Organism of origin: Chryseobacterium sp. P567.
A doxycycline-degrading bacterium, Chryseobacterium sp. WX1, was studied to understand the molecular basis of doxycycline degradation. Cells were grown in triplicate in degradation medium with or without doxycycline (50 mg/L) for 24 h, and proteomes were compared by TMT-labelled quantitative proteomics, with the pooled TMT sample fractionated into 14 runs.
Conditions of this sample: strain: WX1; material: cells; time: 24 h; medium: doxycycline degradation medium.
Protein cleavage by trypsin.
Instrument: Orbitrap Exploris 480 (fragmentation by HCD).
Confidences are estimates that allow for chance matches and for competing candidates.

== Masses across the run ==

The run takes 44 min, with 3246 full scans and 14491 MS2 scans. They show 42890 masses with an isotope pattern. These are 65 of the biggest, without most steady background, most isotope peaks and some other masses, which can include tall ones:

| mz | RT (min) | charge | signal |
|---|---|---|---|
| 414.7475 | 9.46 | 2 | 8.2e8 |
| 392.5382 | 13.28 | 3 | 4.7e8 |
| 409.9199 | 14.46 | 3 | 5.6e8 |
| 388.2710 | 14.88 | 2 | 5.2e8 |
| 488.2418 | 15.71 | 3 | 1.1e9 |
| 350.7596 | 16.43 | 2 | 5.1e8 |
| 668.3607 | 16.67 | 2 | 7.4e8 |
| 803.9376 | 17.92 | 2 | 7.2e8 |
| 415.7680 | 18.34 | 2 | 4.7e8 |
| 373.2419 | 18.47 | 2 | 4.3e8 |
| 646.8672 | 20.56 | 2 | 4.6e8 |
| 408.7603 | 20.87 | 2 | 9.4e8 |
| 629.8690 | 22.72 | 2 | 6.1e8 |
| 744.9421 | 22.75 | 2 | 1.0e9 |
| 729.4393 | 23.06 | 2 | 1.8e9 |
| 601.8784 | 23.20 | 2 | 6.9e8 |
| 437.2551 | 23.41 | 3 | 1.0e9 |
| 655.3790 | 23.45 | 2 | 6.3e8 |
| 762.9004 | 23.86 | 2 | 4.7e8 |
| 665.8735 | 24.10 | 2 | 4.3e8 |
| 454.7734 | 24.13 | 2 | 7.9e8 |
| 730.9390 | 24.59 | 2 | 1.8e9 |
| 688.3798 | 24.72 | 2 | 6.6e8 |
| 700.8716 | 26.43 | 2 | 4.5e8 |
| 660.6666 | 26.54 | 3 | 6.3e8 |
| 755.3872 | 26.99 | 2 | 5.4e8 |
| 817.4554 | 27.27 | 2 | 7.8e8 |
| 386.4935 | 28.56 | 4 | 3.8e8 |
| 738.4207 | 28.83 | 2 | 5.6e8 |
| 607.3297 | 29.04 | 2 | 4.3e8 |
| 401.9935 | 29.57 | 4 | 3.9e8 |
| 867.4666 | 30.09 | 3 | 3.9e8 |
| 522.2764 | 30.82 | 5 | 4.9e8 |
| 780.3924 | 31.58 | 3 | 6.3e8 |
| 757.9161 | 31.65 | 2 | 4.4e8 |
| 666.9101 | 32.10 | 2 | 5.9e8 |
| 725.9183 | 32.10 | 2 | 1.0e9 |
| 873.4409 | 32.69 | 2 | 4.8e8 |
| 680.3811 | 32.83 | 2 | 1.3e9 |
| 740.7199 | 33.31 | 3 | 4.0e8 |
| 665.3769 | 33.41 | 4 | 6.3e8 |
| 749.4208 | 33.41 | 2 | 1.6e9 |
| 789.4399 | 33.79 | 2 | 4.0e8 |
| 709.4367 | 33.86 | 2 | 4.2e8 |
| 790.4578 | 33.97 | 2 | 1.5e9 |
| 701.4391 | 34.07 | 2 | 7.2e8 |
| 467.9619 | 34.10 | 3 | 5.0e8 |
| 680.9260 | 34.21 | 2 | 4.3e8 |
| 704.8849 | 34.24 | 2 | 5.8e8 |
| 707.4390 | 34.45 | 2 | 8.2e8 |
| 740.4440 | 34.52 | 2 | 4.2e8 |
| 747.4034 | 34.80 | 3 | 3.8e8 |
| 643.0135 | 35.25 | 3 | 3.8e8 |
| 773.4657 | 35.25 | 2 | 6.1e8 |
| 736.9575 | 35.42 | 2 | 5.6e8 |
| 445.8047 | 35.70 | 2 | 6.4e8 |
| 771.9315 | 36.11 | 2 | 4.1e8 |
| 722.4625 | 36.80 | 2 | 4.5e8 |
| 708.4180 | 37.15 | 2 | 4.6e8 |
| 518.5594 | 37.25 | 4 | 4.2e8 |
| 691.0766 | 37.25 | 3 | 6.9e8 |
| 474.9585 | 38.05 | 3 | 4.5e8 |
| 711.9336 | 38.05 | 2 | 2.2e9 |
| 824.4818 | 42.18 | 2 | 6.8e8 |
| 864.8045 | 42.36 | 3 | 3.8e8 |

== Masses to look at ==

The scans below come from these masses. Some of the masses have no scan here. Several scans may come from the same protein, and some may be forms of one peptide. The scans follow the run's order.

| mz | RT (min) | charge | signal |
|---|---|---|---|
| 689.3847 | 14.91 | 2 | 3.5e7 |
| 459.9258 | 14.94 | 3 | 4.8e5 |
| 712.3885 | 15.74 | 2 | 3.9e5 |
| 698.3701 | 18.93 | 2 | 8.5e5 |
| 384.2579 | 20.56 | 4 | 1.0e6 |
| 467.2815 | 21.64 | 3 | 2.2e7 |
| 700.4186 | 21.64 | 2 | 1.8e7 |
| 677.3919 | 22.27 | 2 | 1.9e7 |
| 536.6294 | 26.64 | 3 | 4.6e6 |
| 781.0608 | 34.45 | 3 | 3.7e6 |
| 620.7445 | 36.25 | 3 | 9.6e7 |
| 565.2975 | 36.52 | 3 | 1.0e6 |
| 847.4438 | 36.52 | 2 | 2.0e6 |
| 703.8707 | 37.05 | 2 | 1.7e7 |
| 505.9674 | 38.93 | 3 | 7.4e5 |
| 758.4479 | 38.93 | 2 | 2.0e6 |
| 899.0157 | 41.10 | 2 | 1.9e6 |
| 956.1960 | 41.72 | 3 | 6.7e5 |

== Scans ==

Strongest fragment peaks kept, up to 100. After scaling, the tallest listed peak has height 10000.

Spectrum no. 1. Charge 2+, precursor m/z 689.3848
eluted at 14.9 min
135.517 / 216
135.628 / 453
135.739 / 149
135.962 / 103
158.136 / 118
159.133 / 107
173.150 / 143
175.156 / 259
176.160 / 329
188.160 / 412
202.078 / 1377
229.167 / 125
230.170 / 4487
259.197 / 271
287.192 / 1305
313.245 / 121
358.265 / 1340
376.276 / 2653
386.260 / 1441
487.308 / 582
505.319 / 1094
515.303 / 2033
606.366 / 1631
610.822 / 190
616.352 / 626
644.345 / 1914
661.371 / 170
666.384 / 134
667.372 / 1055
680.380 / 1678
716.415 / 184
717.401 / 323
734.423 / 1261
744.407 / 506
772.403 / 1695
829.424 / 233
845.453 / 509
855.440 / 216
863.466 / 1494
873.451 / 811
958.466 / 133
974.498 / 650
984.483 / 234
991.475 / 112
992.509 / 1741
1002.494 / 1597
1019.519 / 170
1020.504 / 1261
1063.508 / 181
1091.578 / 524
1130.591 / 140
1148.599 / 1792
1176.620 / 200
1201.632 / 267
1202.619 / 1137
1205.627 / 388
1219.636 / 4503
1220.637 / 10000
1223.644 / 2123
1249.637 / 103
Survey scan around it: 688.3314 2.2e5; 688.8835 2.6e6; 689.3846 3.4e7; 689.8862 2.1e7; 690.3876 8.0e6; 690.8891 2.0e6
Explained peaks:
376.276,y1 +K(+229.16)
505.319,y2 +E
606.366,y3 +T
734.423,y4 +Q
863.466,y5 +E
992.509,y6 +E
1091.578,y7 +V
287.192,b1 +(+229.16)-G
386.260,b2 +V
515.303,b3 +E
644.345,b4 +E
772.403,b5 +Q
873.451,b6 +T
1002.494,b7 +E
716.415,y4-H2O
717.401,y4-NH3
845.453,y5-H2O
974.498,y6-H2O
855.440,b6-H2O
984.483,b7-H2O
259.197,a1
358.265,a2
487.308,a3
616.352,a4
744.407,a5
680.380,precursor-H2O++
230.170,intact tag
Possible sequences:
1) (+229.16)-GVEEQTEK(+229.16) | very high

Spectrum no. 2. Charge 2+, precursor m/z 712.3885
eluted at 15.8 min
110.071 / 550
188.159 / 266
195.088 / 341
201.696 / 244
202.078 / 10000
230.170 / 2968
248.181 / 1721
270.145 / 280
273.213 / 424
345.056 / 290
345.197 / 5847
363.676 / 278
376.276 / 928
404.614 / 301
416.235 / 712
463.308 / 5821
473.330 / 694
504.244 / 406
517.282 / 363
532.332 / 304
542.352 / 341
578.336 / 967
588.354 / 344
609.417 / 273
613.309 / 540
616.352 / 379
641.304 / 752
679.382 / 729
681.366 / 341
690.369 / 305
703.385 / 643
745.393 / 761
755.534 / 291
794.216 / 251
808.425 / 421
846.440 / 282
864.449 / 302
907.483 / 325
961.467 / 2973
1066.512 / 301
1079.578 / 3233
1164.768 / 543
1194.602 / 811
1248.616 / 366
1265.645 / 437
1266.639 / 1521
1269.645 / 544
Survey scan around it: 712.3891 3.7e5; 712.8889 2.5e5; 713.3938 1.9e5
Explained peaks:
376.276,y1 +K(+229.16)
463.308,y2 +S
578.336,y3 +N(+0.98)
679.382,y4 +T
808.425,y5 +E
1079.578,y8 +ATV
345.197,b1 +(+229.16)-N(+0.98)
416.235,b2 +A
517.282,b3 +T
616.352,b4 +V
745.393,b5 +E
846.440,b6 +T
961.467,b7 +N(+0.98)
588.354,a4
703.385,precursor-H2O++
230.170,intact tag
Possible sequences:
1) (+229.16)-N(+0.98)ATVETN(+0.98)SK(+229.16) | very high

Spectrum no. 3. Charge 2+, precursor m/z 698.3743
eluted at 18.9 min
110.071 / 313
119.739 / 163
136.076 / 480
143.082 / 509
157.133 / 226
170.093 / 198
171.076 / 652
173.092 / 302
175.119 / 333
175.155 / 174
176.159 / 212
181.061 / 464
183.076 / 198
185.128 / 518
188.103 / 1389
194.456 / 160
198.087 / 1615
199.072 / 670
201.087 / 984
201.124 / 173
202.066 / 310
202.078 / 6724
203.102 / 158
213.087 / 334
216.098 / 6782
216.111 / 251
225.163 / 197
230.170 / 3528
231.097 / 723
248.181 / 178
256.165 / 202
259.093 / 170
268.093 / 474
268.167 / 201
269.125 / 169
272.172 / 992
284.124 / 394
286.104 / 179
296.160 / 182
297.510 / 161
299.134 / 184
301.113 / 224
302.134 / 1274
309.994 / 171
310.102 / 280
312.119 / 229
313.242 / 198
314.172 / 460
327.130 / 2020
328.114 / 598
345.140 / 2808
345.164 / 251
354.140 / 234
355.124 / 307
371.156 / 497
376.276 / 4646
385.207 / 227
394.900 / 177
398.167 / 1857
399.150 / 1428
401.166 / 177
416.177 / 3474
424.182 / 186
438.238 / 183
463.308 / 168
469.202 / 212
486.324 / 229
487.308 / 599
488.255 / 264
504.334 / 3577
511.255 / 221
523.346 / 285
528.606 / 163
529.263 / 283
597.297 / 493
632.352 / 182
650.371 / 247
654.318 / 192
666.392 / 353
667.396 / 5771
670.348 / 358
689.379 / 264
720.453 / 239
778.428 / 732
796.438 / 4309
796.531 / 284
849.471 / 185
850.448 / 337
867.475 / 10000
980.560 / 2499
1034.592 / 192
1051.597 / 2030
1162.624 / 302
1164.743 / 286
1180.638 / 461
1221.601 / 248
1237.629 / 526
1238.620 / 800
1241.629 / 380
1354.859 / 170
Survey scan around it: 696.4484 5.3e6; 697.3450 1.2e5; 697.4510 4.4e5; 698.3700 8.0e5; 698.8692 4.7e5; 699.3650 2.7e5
Explained peaks:
376.276,y1 +K(+229.16)
504.334,y2 +Q
667.396,y3 +Y
796.438,y4 +E
867.475,y5 +A
980.560,y6 +I
1051.597,y7 +A
1180.638,y8 +E
216.098,b2 +NT
345.140,b3 +E
416.177,b4 +A
529.263,b5 +I
486.324,y2-H2O
487.308,y2-NH3
650.371,y3-NH3
778.428,y4-H2O
849.471,y5-H2O
850.448,y5-NH3
1162.624,y8-H2O
198.087,b2-H2O
199.072,b2-NH3
327.130,b3-H2O
328.114,b3-NH3
398.167,b4-H2O
399.150,b4-NH3
511.255,b5-H2O
188.103,a2
157.133,internal AI-CO
173.092,internal EA-CO
183.076,internal EA-H2O
185.128,internal AI
201.087,internal EA
203.102,internal TE-CO
213.087,internal TE-H2O
231.097,internal TE
256.165,internal AIA
284.124,internal TEA-H2O
296.160,internal EAI-H2O
302.134,internal TEA
314.172,internal EAI
385.207,internal EAIA
136.076,imm. Y
230.170,intact tag
Possible sequences:
1) NTEAIAEYQK(+229.16) | low
2) NTEALAEYQK(+229.16) | very low
Mass alone cannot separate the I and L versions.

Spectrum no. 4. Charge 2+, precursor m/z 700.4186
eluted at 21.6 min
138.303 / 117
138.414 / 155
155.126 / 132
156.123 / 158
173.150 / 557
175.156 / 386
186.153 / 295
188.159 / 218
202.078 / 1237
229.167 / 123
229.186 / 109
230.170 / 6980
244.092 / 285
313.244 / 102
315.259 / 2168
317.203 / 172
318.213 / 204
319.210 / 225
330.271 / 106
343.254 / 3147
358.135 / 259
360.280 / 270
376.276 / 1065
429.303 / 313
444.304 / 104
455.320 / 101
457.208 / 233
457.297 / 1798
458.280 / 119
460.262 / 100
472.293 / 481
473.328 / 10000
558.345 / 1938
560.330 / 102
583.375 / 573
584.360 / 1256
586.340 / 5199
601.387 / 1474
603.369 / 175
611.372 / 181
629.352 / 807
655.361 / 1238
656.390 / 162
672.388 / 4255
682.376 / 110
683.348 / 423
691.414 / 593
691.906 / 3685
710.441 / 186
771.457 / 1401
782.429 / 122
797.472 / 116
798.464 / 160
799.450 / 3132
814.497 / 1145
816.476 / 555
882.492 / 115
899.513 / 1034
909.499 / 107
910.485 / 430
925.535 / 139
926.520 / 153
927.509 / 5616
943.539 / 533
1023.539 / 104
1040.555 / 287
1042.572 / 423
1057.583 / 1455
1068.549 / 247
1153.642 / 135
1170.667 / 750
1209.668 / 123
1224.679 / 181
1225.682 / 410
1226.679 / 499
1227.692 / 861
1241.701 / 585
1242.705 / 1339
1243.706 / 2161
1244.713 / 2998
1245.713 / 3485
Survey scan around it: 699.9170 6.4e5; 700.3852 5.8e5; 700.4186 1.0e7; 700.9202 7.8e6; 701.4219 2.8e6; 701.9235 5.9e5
Explained peaks:
376.276,y1 +K(+229.16)
473.328,y2 +P
601.387,y3 +Q
814.497,y5 +NV
943.539,y6 +E
1057.583,y7 +N
343.254,b1 +(+229.16)-L
457.297,b2 +N
586.340,b3 +E
799.450,b5 +NV
927.509,b6 +Q
455.320,y2-H2O
583.375,y3-H2O
584.360,y3-NH3
797.472,y5-NH3
925.535,y6-H2O
926.520,y6-NH3
1040.555,y7-NH3
682.376,b4-H2O
782.429,b5-NH3
909.499,b6-H2O
910.485,b6-NH3
315.259,a1
429.303,a2
558.345,a3
771.457,a5
899.513,a6
691.414,precursor-H2O++
691.906,precursor-NH3++
244.092,internal NE
358.135,internal NEN
457.208,internal NENV
230.170,intact tag
Possible sequences:
1) (+229.16)-LNENVQPK(+229.16) | high

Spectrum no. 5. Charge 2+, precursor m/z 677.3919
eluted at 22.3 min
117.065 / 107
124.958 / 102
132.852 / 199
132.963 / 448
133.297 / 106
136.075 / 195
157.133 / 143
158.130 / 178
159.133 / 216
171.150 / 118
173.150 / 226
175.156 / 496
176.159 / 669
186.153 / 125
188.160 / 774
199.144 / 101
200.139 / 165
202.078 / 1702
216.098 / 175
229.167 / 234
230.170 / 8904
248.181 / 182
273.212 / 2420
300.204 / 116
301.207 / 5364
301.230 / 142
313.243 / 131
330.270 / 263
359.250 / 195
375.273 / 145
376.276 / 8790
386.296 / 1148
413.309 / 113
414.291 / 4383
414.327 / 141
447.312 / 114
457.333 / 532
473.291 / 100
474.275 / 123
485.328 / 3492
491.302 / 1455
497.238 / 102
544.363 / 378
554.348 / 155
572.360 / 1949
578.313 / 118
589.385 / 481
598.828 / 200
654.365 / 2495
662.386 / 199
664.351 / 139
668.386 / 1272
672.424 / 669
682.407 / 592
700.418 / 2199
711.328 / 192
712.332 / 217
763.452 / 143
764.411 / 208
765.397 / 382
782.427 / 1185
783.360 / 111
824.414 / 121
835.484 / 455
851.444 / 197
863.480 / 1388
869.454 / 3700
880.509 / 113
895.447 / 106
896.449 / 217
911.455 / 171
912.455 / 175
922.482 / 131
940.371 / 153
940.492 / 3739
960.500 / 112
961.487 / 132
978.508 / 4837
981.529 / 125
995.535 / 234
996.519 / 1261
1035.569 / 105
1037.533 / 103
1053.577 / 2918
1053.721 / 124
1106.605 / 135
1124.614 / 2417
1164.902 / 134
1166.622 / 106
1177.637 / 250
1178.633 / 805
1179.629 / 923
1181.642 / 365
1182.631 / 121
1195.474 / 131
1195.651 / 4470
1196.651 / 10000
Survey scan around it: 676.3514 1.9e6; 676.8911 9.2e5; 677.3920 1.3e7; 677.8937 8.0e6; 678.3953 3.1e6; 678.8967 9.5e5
Explained peaks:
376.276,y1 +K(+229.16)
491.302,y2 +D
654.365,y3 +Y
782.427,y4 +Q
869.454,y5 +S
940.492,y6 +A
1053.577,y7 +L
301.207,b1 +(+229.16)-A
414.291,b2 +L
485.328,b3 +A
572.360,b4 +S
700.418,b5 +Q
863.480,b6 +Y
978.508,b7 +D
359.250,y1-NH3
473.291,y2-H2O
474.275,y2-NH3
764.411,y4-H2O
765.397,y4-NH3
851.444,y5-H2O
922.482,y6-H2O
1035.569,y7-H2O
554.348,b4-H2O
682.407,b5-H2O
960.500,b7-H2O
961.487,b7-NH3
273.212,a1
386.296,a2
457.333,a3
544.363,a4
672.424,a5
835.484,a6
668.386,precursor-H2O++
216.098,internal SQ
136.075,imm. Y
230.170,intact tag
Possible sequences:
1) (+229.16)-ALASQYDK(+229.16) | very high

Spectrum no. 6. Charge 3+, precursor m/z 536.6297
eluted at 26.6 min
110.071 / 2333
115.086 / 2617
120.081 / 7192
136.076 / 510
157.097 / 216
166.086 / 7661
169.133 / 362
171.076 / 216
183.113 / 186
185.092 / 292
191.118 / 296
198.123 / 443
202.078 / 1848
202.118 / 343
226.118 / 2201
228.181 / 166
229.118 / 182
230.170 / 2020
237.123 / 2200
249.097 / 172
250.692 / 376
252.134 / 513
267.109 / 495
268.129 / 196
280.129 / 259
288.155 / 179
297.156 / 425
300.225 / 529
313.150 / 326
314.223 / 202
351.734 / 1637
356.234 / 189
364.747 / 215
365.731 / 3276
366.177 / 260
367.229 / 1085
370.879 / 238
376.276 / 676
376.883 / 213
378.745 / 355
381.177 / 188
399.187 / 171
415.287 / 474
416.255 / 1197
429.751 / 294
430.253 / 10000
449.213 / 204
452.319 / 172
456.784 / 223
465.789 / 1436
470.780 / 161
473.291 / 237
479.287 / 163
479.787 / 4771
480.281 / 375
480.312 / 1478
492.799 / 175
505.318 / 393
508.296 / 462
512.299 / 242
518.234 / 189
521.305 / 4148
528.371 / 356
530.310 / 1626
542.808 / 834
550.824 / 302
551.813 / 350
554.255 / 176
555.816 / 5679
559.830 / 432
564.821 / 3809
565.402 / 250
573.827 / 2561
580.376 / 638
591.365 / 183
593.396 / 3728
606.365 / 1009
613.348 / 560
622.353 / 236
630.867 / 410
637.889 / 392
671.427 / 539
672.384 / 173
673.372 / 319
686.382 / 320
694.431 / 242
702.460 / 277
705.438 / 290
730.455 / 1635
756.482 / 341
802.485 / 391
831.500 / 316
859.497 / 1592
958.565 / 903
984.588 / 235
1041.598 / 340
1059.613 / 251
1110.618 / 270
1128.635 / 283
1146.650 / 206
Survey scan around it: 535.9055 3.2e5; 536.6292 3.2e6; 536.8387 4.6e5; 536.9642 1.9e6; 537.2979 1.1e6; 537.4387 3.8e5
Explained peaks:
166.086,y1 +F
237.123,y2 +A
367.229,b1 +(+229.16)-H
480.312,b2 +L
593.396,b3 +I
730.455,b4 +H
365.731,b4++
859.497,b5 +E
430.253,b5++
958.565,b6 +V
479.787,b6++
1059.613,b7 +T
530.310,b7++
1146.650,b8 +S
573.827,b8++
622.353,b9++ +P
686.382,b10++ +Q
470.780,b6-H2O++
1041.598,b7-H2O
521.305,b7-H2O++
1128.635,b8-H2O
564.821,b8-H2O++
613.348,b9-H2O++
452.319,a2
565.402,a3
702.460,a4
831.500,a5
157.097,internal SP-CO
185.092,internal SP
198.123,internal PQ-CO
226.118,internal PQ
229.118,internal EV
249.097,internal HE-H2O
267.109,internal HE
288.155,internal VTS
297.156,internal PQA
313.150,internal SPQ
366.177,internal HEV
110.071,imm. H
120.081,imm. F
230.170,intact tag
Possible sequences:
1) (+229.16)-HLIHEVTSPQAF | very high

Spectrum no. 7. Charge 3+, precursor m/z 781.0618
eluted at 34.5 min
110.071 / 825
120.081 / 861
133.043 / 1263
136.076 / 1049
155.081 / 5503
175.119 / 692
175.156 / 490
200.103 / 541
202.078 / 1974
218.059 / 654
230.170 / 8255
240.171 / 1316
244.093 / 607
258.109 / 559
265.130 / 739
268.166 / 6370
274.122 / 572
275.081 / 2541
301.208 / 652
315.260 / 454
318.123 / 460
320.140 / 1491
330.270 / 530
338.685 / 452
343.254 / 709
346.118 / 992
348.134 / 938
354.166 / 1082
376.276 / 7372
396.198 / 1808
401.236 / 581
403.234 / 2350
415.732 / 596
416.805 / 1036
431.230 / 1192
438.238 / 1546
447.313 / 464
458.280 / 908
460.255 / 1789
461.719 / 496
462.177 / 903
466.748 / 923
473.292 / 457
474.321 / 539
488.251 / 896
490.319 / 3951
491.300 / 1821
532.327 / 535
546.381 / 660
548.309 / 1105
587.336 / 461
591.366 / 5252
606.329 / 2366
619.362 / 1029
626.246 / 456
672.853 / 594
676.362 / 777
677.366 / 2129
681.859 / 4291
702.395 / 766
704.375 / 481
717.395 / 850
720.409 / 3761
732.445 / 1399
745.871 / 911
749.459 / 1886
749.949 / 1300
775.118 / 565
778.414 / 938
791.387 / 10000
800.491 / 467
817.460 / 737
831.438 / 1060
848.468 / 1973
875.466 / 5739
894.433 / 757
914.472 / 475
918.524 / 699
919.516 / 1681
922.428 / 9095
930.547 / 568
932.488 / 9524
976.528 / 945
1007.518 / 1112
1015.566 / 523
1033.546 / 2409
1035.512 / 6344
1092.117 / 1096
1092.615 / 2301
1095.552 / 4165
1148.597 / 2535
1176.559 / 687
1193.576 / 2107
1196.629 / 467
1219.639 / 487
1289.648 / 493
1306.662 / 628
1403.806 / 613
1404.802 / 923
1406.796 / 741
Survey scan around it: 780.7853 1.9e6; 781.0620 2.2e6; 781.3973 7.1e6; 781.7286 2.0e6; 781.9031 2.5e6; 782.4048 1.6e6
Explained peaks:
376.276,y1 +K(+229.16)
490.319,y2 +N
591.366,y3 +T
720.409,y4 +E
848.468,y5 +Q
460.255,y6++ +A
976.528,y7 +G
1033.546,y8 +G
1193.576,y9 +C(+57.02)
1306.662,y10 +I
401.236,b2 +(+229.16)-NG
548.309,b3 +F
676.362,b4 +Q
791.387,b5 +D
922.428,b6 +M
1035.512,b7 +I
1148.597,b8 +I
473.292,y2-NH3
702.395,y4-H2O
831.438,y5-NH3
415.732,y5-H2O++
1176.559,y9-NH3
894.433,a6
1007.518,a7
275.081,internal C(+57.02)GG
346.118,internal C(+57.02)GGA
120.081,imm. F
133.043,imm. C(cam)
230.170,intact tag
Possible sequences:
1) (+229.16)-NGFQDMIIC(+57.02)GGAQETNK(+229.16) | very high

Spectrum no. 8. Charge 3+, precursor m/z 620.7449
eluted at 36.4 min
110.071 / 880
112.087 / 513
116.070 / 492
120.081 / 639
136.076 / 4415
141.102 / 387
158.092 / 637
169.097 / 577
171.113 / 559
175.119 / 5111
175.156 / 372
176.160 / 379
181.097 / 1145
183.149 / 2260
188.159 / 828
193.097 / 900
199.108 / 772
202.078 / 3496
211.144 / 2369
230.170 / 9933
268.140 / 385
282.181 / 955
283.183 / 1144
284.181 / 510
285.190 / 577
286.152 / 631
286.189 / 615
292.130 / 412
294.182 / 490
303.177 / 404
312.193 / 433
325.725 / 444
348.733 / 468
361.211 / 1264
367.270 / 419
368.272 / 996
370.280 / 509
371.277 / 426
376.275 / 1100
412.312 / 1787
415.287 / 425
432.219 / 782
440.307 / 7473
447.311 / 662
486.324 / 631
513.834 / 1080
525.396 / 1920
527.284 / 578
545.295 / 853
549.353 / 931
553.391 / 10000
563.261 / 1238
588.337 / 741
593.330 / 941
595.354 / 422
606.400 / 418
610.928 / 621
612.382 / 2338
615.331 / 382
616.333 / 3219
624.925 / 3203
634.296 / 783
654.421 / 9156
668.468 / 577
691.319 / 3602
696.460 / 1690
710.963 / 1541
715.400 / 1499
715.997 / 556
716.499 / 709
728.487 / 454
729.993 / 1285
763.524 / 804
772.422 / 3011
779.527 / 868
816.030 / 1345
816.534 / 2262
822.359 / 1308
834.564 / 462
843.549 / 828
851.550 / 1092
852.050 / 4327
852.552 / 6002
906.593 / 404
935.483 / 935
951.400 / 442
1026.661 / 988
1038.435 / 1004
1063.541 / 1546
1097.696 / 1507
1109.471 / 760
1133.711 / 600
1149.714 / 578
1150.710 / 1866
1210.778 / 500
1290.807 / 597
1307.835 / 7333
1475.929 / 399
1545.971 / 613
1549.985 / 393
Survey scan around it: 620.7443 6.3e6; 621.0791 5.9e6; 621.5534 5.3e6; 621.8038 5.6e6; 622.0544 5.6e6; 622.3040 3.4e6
Explained peaks:
175.119,y1 +R
303.177,y2 +Q
612.382,y5 +PIV
1026.661,y7 +GK(+229.16)
513.834,y7++
1097.696,y8 +A
549.353,y8++
1210.778,y9 +I
1307.835,y10 +P
654.421,y10++
710.963,y11++ +I
440.307,b2 +(+229.16)-PL
553.391,b3 +I
763.524,b5 +PI
834.564,b6 +A
624.925,b8++ +GK(+229.16)
729.993,b10++ +PI
779.527,b11++ +V
843.549,b12++ +Q
158.092,y1-NH3
286.152,y2-NH3
595.354,y5-NH3
1290.807,y10-NH3
412.312,a2
525.396,a3
183.149,internal IP-CO
211.144,internal IP
282.181,internal PIA
415.287,internal GK(+229.16)
486.324,internal AGK(+229.16)
696.460,internal PIAGK(+229.16)
112.087,imm. R-NH3
230.170,intact tag
Possible sequences:
1) (+229.16)-PLIPIAGK(+229.16)PIVQR | very high

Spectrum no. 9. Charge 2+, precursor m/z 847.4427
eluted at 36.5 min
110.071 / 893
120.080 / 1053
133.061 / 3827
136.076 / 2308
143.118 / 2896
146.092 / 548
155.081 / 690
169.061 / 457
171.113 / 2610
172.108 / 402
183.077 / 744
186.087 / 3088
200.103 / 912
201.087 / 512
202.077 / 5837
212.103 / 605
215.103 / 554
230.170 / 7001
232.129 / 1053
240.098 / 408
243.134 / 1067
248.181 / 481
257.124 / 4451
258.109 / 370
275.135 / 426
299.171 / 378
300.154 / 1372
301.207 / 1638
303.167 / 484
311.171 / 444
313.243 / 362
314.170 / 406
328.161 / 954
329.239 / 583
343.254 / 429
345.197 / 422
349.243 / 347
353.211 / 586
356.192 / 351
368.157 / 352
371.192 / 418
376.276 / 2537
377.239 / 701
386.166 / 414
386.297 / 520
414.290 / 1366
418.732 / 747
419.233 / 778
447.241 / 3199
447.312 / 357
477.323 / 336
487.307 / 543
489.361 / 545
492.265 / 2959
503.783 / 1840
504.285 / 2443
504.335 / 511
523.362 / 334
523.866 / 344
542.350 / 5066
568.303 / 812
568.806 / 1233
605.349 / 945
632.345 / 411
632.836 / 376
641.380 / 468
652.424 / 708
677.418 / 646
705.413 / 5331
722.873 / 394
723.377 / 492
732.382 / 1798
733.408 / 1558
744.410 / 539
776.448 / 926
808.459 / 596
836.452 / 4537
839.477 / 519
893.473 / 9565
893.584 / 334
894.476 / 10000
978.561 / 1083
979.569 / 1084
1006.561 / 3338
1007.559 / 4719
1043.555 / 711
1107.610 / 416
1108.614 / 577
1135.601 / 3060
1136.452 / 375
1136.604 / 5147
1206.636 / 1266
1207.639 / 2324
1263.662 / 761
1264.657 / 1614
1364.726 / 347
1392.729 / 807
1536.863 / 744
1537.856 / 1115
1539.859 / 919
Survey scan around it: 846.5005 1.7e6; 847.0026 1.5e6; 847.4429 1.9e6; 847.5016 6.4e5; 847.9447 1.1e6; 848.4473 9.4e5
Explained peaks:
133.061,y1 +N
232.129,y2 +V
303.167,y3 +A
301.207,b1 +(+229.16)-A
414.290,b2 +L
542.350,b3 +Q
705.413,b4 +Y
836.452,b5 +M
893.473,b6 +G
1006.561,b7 +L
1135.601,b8 +E
1206.636,b9 +A
1263.662,b10 +G
215.103,y2-NH3
386.297,a2
677.418,a4
808.459,a5
978.561,a7
1107.610,a8
240.098,internal EAG-H2O
257.124,internal AGQ
258.109,internal EAG
299.171,internal QAV
300.154,internal GLE
314.170,internal LEA
328.161,internal AGQA
356.192,internal GQAV
371.192,internal GLEA
386.166,internal EAGQ
136.076,imm. Y
230.170,intact tag
894.476,b6 M+1
979.569,a7 M+1
Possible sequences:
1) (+229.16)-ALQYMGLEAGQAVN | very high

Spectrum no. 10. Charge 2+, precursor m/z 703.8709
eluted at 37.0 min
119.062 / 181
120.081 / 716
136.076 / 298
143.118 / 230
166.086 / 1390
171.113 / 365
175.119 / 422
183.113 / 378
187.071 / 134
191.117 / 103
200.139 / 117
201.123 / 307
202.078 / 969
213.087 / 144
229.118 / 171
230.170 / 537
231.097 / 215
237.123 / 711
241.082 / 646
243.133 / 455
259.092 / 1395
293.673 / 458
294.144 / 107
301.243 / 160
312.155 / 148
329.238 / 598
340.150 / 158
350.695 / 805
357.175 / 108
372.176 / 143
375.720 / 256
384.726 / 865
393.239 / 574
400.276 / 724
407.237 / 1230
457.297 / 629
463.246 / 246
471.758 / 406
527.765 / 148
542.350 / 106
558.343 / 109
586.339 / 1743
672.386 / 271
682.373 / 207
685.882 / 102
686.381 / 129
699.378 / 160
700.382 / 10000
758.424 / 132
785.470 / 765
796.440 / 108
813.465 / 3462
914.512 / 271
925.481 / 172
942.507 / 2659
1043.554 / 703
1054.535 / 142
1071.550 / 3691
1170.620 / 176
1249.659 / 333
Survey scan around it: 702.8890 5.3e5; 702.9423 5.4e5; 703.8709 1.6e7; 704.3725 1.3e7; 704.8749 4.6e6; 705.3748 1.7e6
Explained peaks:
166.086,y1 +F
237.123,y2 +A
329.238,b1 +(+229.16)-V
400.276,b2 +A
457.297,b3 +G
586.339,b4 +E
700.382,b5 +N
813.465,b6 +I
942.507,b7 +E
1071.550,b8 +E
1170.620,b9 +V
682.373,b5-H2O
796.440,b6-NH3
925.481,b7-NH3
301.243,a1
558.343,a4
672.386,a5
785.470,a6
914.512,a7
1043.554,a8
143.118,internal VA-CO
171.113,internal VA
187.071,internal GE
201.123,internal EV-CO
229.118,internal EV
231.097,internal EE-CO
241.082,internal EE-H2O
243.133,internal IE
259.092,internal EE
357.175,internal ENI
372.176,internal IEE
120.081,imm. F
230.170,intact tag
Possible sequences:
1) (+229.16)-VAGENIEEVAF | very high

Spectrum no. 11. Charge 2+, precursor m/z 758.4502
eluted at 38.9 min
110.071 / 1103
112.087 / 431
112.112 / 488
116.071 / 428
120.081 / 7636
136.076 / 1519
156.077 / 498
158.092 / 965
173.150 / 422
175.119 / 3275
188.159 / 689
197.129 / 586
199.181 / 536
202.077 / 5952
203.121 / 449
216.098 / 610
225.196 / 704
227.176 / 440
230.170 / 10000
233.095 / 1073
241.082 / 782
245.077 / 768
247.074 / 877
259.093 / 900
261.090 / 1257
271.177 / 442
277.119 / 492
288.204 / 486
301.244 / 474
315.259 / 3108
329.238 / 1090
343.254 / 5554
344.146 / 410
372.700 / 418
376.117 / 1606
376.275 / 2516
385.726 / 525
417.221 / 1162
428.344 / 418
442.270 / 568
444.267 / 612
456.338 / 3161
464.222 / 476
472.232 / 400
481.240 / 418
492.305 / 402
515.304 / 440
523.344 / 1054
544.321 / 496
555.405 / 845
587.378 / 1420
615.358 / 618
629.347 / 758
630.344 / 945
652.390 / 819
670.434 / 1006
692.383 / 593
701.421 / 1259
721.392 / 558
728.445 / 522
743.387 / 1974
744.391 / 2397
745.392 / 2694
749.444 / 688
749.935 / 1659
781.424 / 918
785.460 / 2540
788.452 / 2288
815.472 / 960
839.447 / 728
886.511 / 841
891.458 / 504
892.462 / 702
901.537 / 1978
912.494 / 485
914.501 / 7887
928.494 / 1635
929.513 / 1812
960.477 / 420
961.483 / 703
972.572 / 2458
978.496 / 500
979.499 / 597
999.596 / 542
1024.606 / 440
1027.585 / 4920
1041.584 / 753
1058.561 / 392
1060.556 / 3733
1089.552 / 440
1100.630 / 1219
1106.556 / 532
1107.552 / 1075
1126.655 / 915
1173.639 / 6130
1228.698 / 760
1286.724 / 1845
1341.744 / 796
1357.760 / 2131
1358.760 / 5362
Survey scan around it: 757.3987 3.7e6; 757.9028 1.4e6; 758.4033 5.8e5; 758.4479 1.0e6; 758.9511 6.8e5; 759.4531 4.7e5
Explained peaks:
175.119,y1 +R
288.204,y2 +L
544.321,y4 +QQ
615.358,y5 +A
728.445,y6 +L
815.472,y7 +S
929.513,y8 +N
1060.556,y9 +M
1173.639,y10 +L
343.254,b1 +(+229.16)-I
456.338,b2 +L
587.378,b3 +M
701.421,b4 +N
788.452,b5 +S
901.537,b6 +L
972.572,b7 +A
1100.630,b8 +Q
1228.698,b9 +Q
158.092,y1-NH3
271.177,y2-NH3
912.494,y8-NH3
315.259,a1
428.344,a2
749.444,precursor-H2O++
749.935,precursor-NH3++
112.087,imm. R-NH3
230.170,intact tag
Possible sequences:
1) (+229.16)-ILMNSLAQQLR | very high

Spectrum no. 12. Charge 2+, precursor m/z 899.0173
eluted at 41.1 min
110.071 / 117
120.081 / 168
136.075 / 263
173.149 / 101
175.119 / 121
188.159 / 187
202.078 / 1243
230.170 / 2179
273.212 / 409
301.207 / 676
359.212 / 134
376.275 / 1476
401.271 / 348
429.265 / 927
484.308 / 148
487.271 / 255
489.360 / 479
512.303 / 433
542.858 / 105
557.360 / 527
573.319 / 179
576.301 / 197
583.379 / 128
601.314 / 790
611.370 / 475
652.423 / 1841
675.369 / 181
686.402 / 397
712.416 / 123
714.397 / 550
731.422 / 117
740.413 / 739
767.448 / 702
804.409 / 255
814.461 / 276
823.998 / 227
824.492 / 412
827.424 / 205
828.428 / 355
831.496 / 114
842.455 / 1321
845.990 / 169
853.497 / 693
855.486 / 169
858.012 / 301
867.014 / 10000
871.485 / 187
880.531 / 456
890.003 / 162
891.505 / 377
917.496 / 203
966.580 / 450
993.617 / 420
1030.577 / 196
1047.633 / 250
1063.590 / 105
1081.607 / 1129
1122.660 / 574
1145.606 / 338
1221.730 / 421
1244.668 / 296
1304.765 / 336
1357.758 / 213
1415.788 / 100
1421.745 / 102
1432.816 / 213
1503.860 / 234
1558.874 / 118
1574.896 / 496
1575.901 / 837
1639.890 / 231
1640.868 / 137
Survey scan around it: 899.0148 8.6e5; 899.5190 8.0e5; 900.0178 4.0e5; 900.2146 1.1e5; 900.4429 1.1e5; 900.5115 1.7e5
Explained peaks:
376.275,y1 +K(+229.16)
489.360,y2 +L
652.423,y3 +Y
767.448,y4 +D
880.531,y5 +I
993.617,y6 +L
1122.660,y7 +E
1221.730,y8 +V
611.370,y8++
301.207,b1 +(+229.16)-A
429.265,b2 +Q
576.301,b3 +M(+15.99)
675.369,b4 +V
804.409,b5 +E
917.496,b6 +L
1030.577,b7 +I
1145.606,b8 +D
1421.745,b10 +YL
1304.765,y9-CH4SO
1432.816,y10-CH4SO
512.303,b3-CH4SO
740.413,b5-CH4SO
853.497,b6-CH4SO
966.580,b7-CH4SO
1081.607,b8-CH4SO
1244.668,b9-CH4SO
1357.758,b10-CH4SO
273.212,a1
401.271,a2
867.014,precursor-CH4SO++
890.003,precursor-H2O++
136.075,imm. Y
230.170,intact tag
Possible sequences:
1) (+229.16)-AQM(+15.99)VELIDYLK(+229.16) | very high

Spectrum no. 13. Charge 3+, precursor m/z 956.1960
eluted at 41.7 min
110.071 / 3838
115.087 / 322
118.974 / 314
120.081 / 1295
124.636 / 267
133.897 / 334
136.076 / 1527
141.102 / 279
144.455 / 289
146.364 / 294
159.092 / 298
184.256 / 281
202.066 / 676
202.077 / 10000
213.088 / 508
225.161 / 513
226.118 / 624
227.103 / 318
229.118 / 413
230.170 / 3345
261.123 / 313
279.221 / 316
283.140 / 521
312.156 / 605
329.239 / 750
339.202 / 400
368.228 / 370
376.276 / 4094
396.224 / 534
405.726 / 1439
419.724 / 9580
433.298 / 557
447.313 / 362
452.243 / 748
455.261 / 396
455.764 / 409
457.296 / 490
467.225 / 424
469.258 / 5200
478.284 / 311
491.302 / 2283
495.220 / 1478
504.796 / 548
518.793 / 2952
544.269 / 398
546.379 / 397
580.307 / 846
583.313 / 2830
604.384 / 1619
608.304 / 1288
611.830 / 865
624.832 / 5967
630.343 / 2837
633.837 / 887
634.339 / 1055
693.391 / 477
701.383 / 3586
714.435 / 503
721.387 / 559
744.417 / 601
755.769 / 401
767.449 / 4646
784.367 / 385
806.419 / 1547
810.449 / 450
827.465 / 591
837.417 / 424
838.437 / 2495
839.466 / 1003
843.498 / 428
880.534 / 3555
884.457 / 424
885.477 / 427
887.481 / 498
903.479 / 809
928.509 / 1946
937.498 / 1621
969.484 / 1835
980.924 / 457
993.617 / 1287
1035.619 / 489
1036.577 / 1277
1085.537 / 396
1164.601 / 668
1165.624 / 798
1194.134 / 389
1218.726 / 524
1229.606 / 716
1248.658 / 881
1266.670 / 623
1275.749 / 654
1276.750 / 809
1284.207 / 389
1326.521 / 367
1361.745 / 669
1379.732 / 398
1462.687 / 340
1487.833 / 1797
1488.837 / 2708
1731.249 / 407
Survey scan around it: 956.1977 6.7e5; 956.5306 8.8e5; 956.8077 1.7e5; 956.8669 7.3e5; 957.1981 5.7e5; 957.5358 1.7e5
Explained peaks:
376.276,y1 +K(+229.16)
491.302,y2 +D
604.384,y3 +I
767.449,y4 +Y
880.534,y5 +I
993.617,y6 +I
1218.726,y8 +PQ
1275.749,y9 +G
1487.833,y11 +PD
744.417,y11++
329.239,b1 +(+229.16)-V
630.343,b3 +WD
701.383,b4 +A
838.437,b5 +H
419.724,b5++
469.258,b6++ +V
1036.577,b7 +V
518.793,b7++
1165.624,b8 +E
583.313,b8++
1266.670,b9 +T
633.837,b9++
1248.658,b9-H2O
624.832,b9-H2O++
1361.745,b10-H2O
810.449,a5
213.088,internal PD
226.118,internal PQ
229.118,internal VE
283.140,internal GPQ
339.202,internal PQI
396.224,internal GPQI
495.220,internal PDGPQ
608.304,internal PDGPQI
110.071,imm. H
136.076,imm. Y
159.092,imm. W
230.170,intact tag
634.339,b9++ M+1
1276.750,y9 M+1
1488.837,y11 M+1
Possible sequences:
1) (+229.16)-VWDAHVVETIPDGPQIIYIDK(+229.16) | very high

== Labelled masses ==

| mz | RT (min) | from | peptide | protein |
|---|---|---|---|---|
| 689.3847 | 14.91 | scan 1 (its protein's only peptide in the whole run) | (+229.16)-GVEEQTEK(+229.16) | prfC (rests on one peptide) |
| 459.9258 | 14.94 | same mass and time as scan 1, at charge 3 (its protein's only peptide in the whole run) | (+229.16)-GVEEQTEK(+229.16) | prfC (rests on one peptide) |
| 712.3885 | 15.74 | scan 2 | (+229.16)-N(+0.98)ATVETN(+0.98)SK(+229.16) | Nucleotidyltransferase (A0A411DSG1) |
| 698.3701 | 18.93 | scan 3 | NTEAIAEYQK(+229.16) (I or L uncertain) | M13 family peptidase (A0A411DQR6) |
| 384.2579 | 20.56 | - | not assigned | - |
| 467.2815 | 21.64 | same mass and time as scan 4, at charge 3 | (+229.16)-LNENVQPK(+229.16) | leuC |
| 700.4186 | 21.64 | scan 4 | (+229.16)-LNENVQPK(+229.16) | leuC |
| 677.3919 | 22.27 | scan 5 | (+229.16)-ALASQYDK(+229.16) | M13 family peptidase (A0A411DQR6) |
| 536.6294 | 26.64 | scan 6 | (+229.16)-HLIHEVTSPQAF | leuC |
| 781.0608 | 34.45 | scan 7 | (+229.16)-NGFQDMIIC(+57.02)GGAQETNK(+229.16) | 3-oxoacyl-[acyl-carrier-protein] synthase 1 (A0A0N0ZUT2) |
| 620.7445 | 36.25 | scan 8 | (+229.16)-PLIPIAGK(+229.16)PIVQR | Nucleotidyltransferase (A0A411DSG1) |
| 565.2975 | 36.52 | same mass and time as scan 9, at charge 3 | (+229.16)-ALQYMGLEAGQAVN | leuC |
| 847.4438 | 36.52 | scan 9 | (+229.16)-ALQYMGLEAGQAVN | leuC |
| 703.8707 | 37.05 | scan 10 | (+229.16)-VAGENIEEVAF | Nucleotidyltransferase (A0A411DSG1) |
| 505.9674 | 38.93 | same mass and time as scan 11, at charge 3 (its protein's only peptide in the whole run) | (+229.16)-ILMNSLAQQLR | Efflux RND transporter periplasmic adaptor subunit (A0AAD0YUR8) (rests on one peptide) |
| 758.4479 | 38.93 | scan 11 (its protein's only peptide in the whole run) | (+229.16)-ILMNSLAQQLR | Efflux RND transporter periplasmic adaptor subunit (A0AAD0YUR8) (rests on one peptide) |
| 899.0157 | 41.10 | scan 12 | (+229.16)-AQM(+15.99)VELIDYLK(+229.16) | M13 family peptidase (A0A411DQR6) |
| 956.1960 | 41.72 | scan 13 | (+229.16)-VWDAHVVETIPDGPQIIYIDK(+229.16) | leuC |

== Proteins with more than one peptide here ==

- Scans 2, 8 and 10: 3 peptides of Nucleotidyltransferase (EU348_19880, A0A411DSG1, Chryseobacterium indologenes). These scans cover residues 24-36, 44-54 and 226-234 of its 338 residues.
- Scans 3, 5 and 12: 3 peptides of M13 family peptidase (EU348_16580, A0A411DQR6, Chryseobacterium indologenes). These scans cover residues 199-208, 379-389 and 558-565 of its 685 residues.
- Scans 4, 6, 9 and 13: 4 peptides of 3-isopropylmalate dehydratase large subunit (leuC, A0A411DN13, Chryseobacterium indologenes). These scans cover residues 12-44, 177-184 and 318-331 of its 462 residues.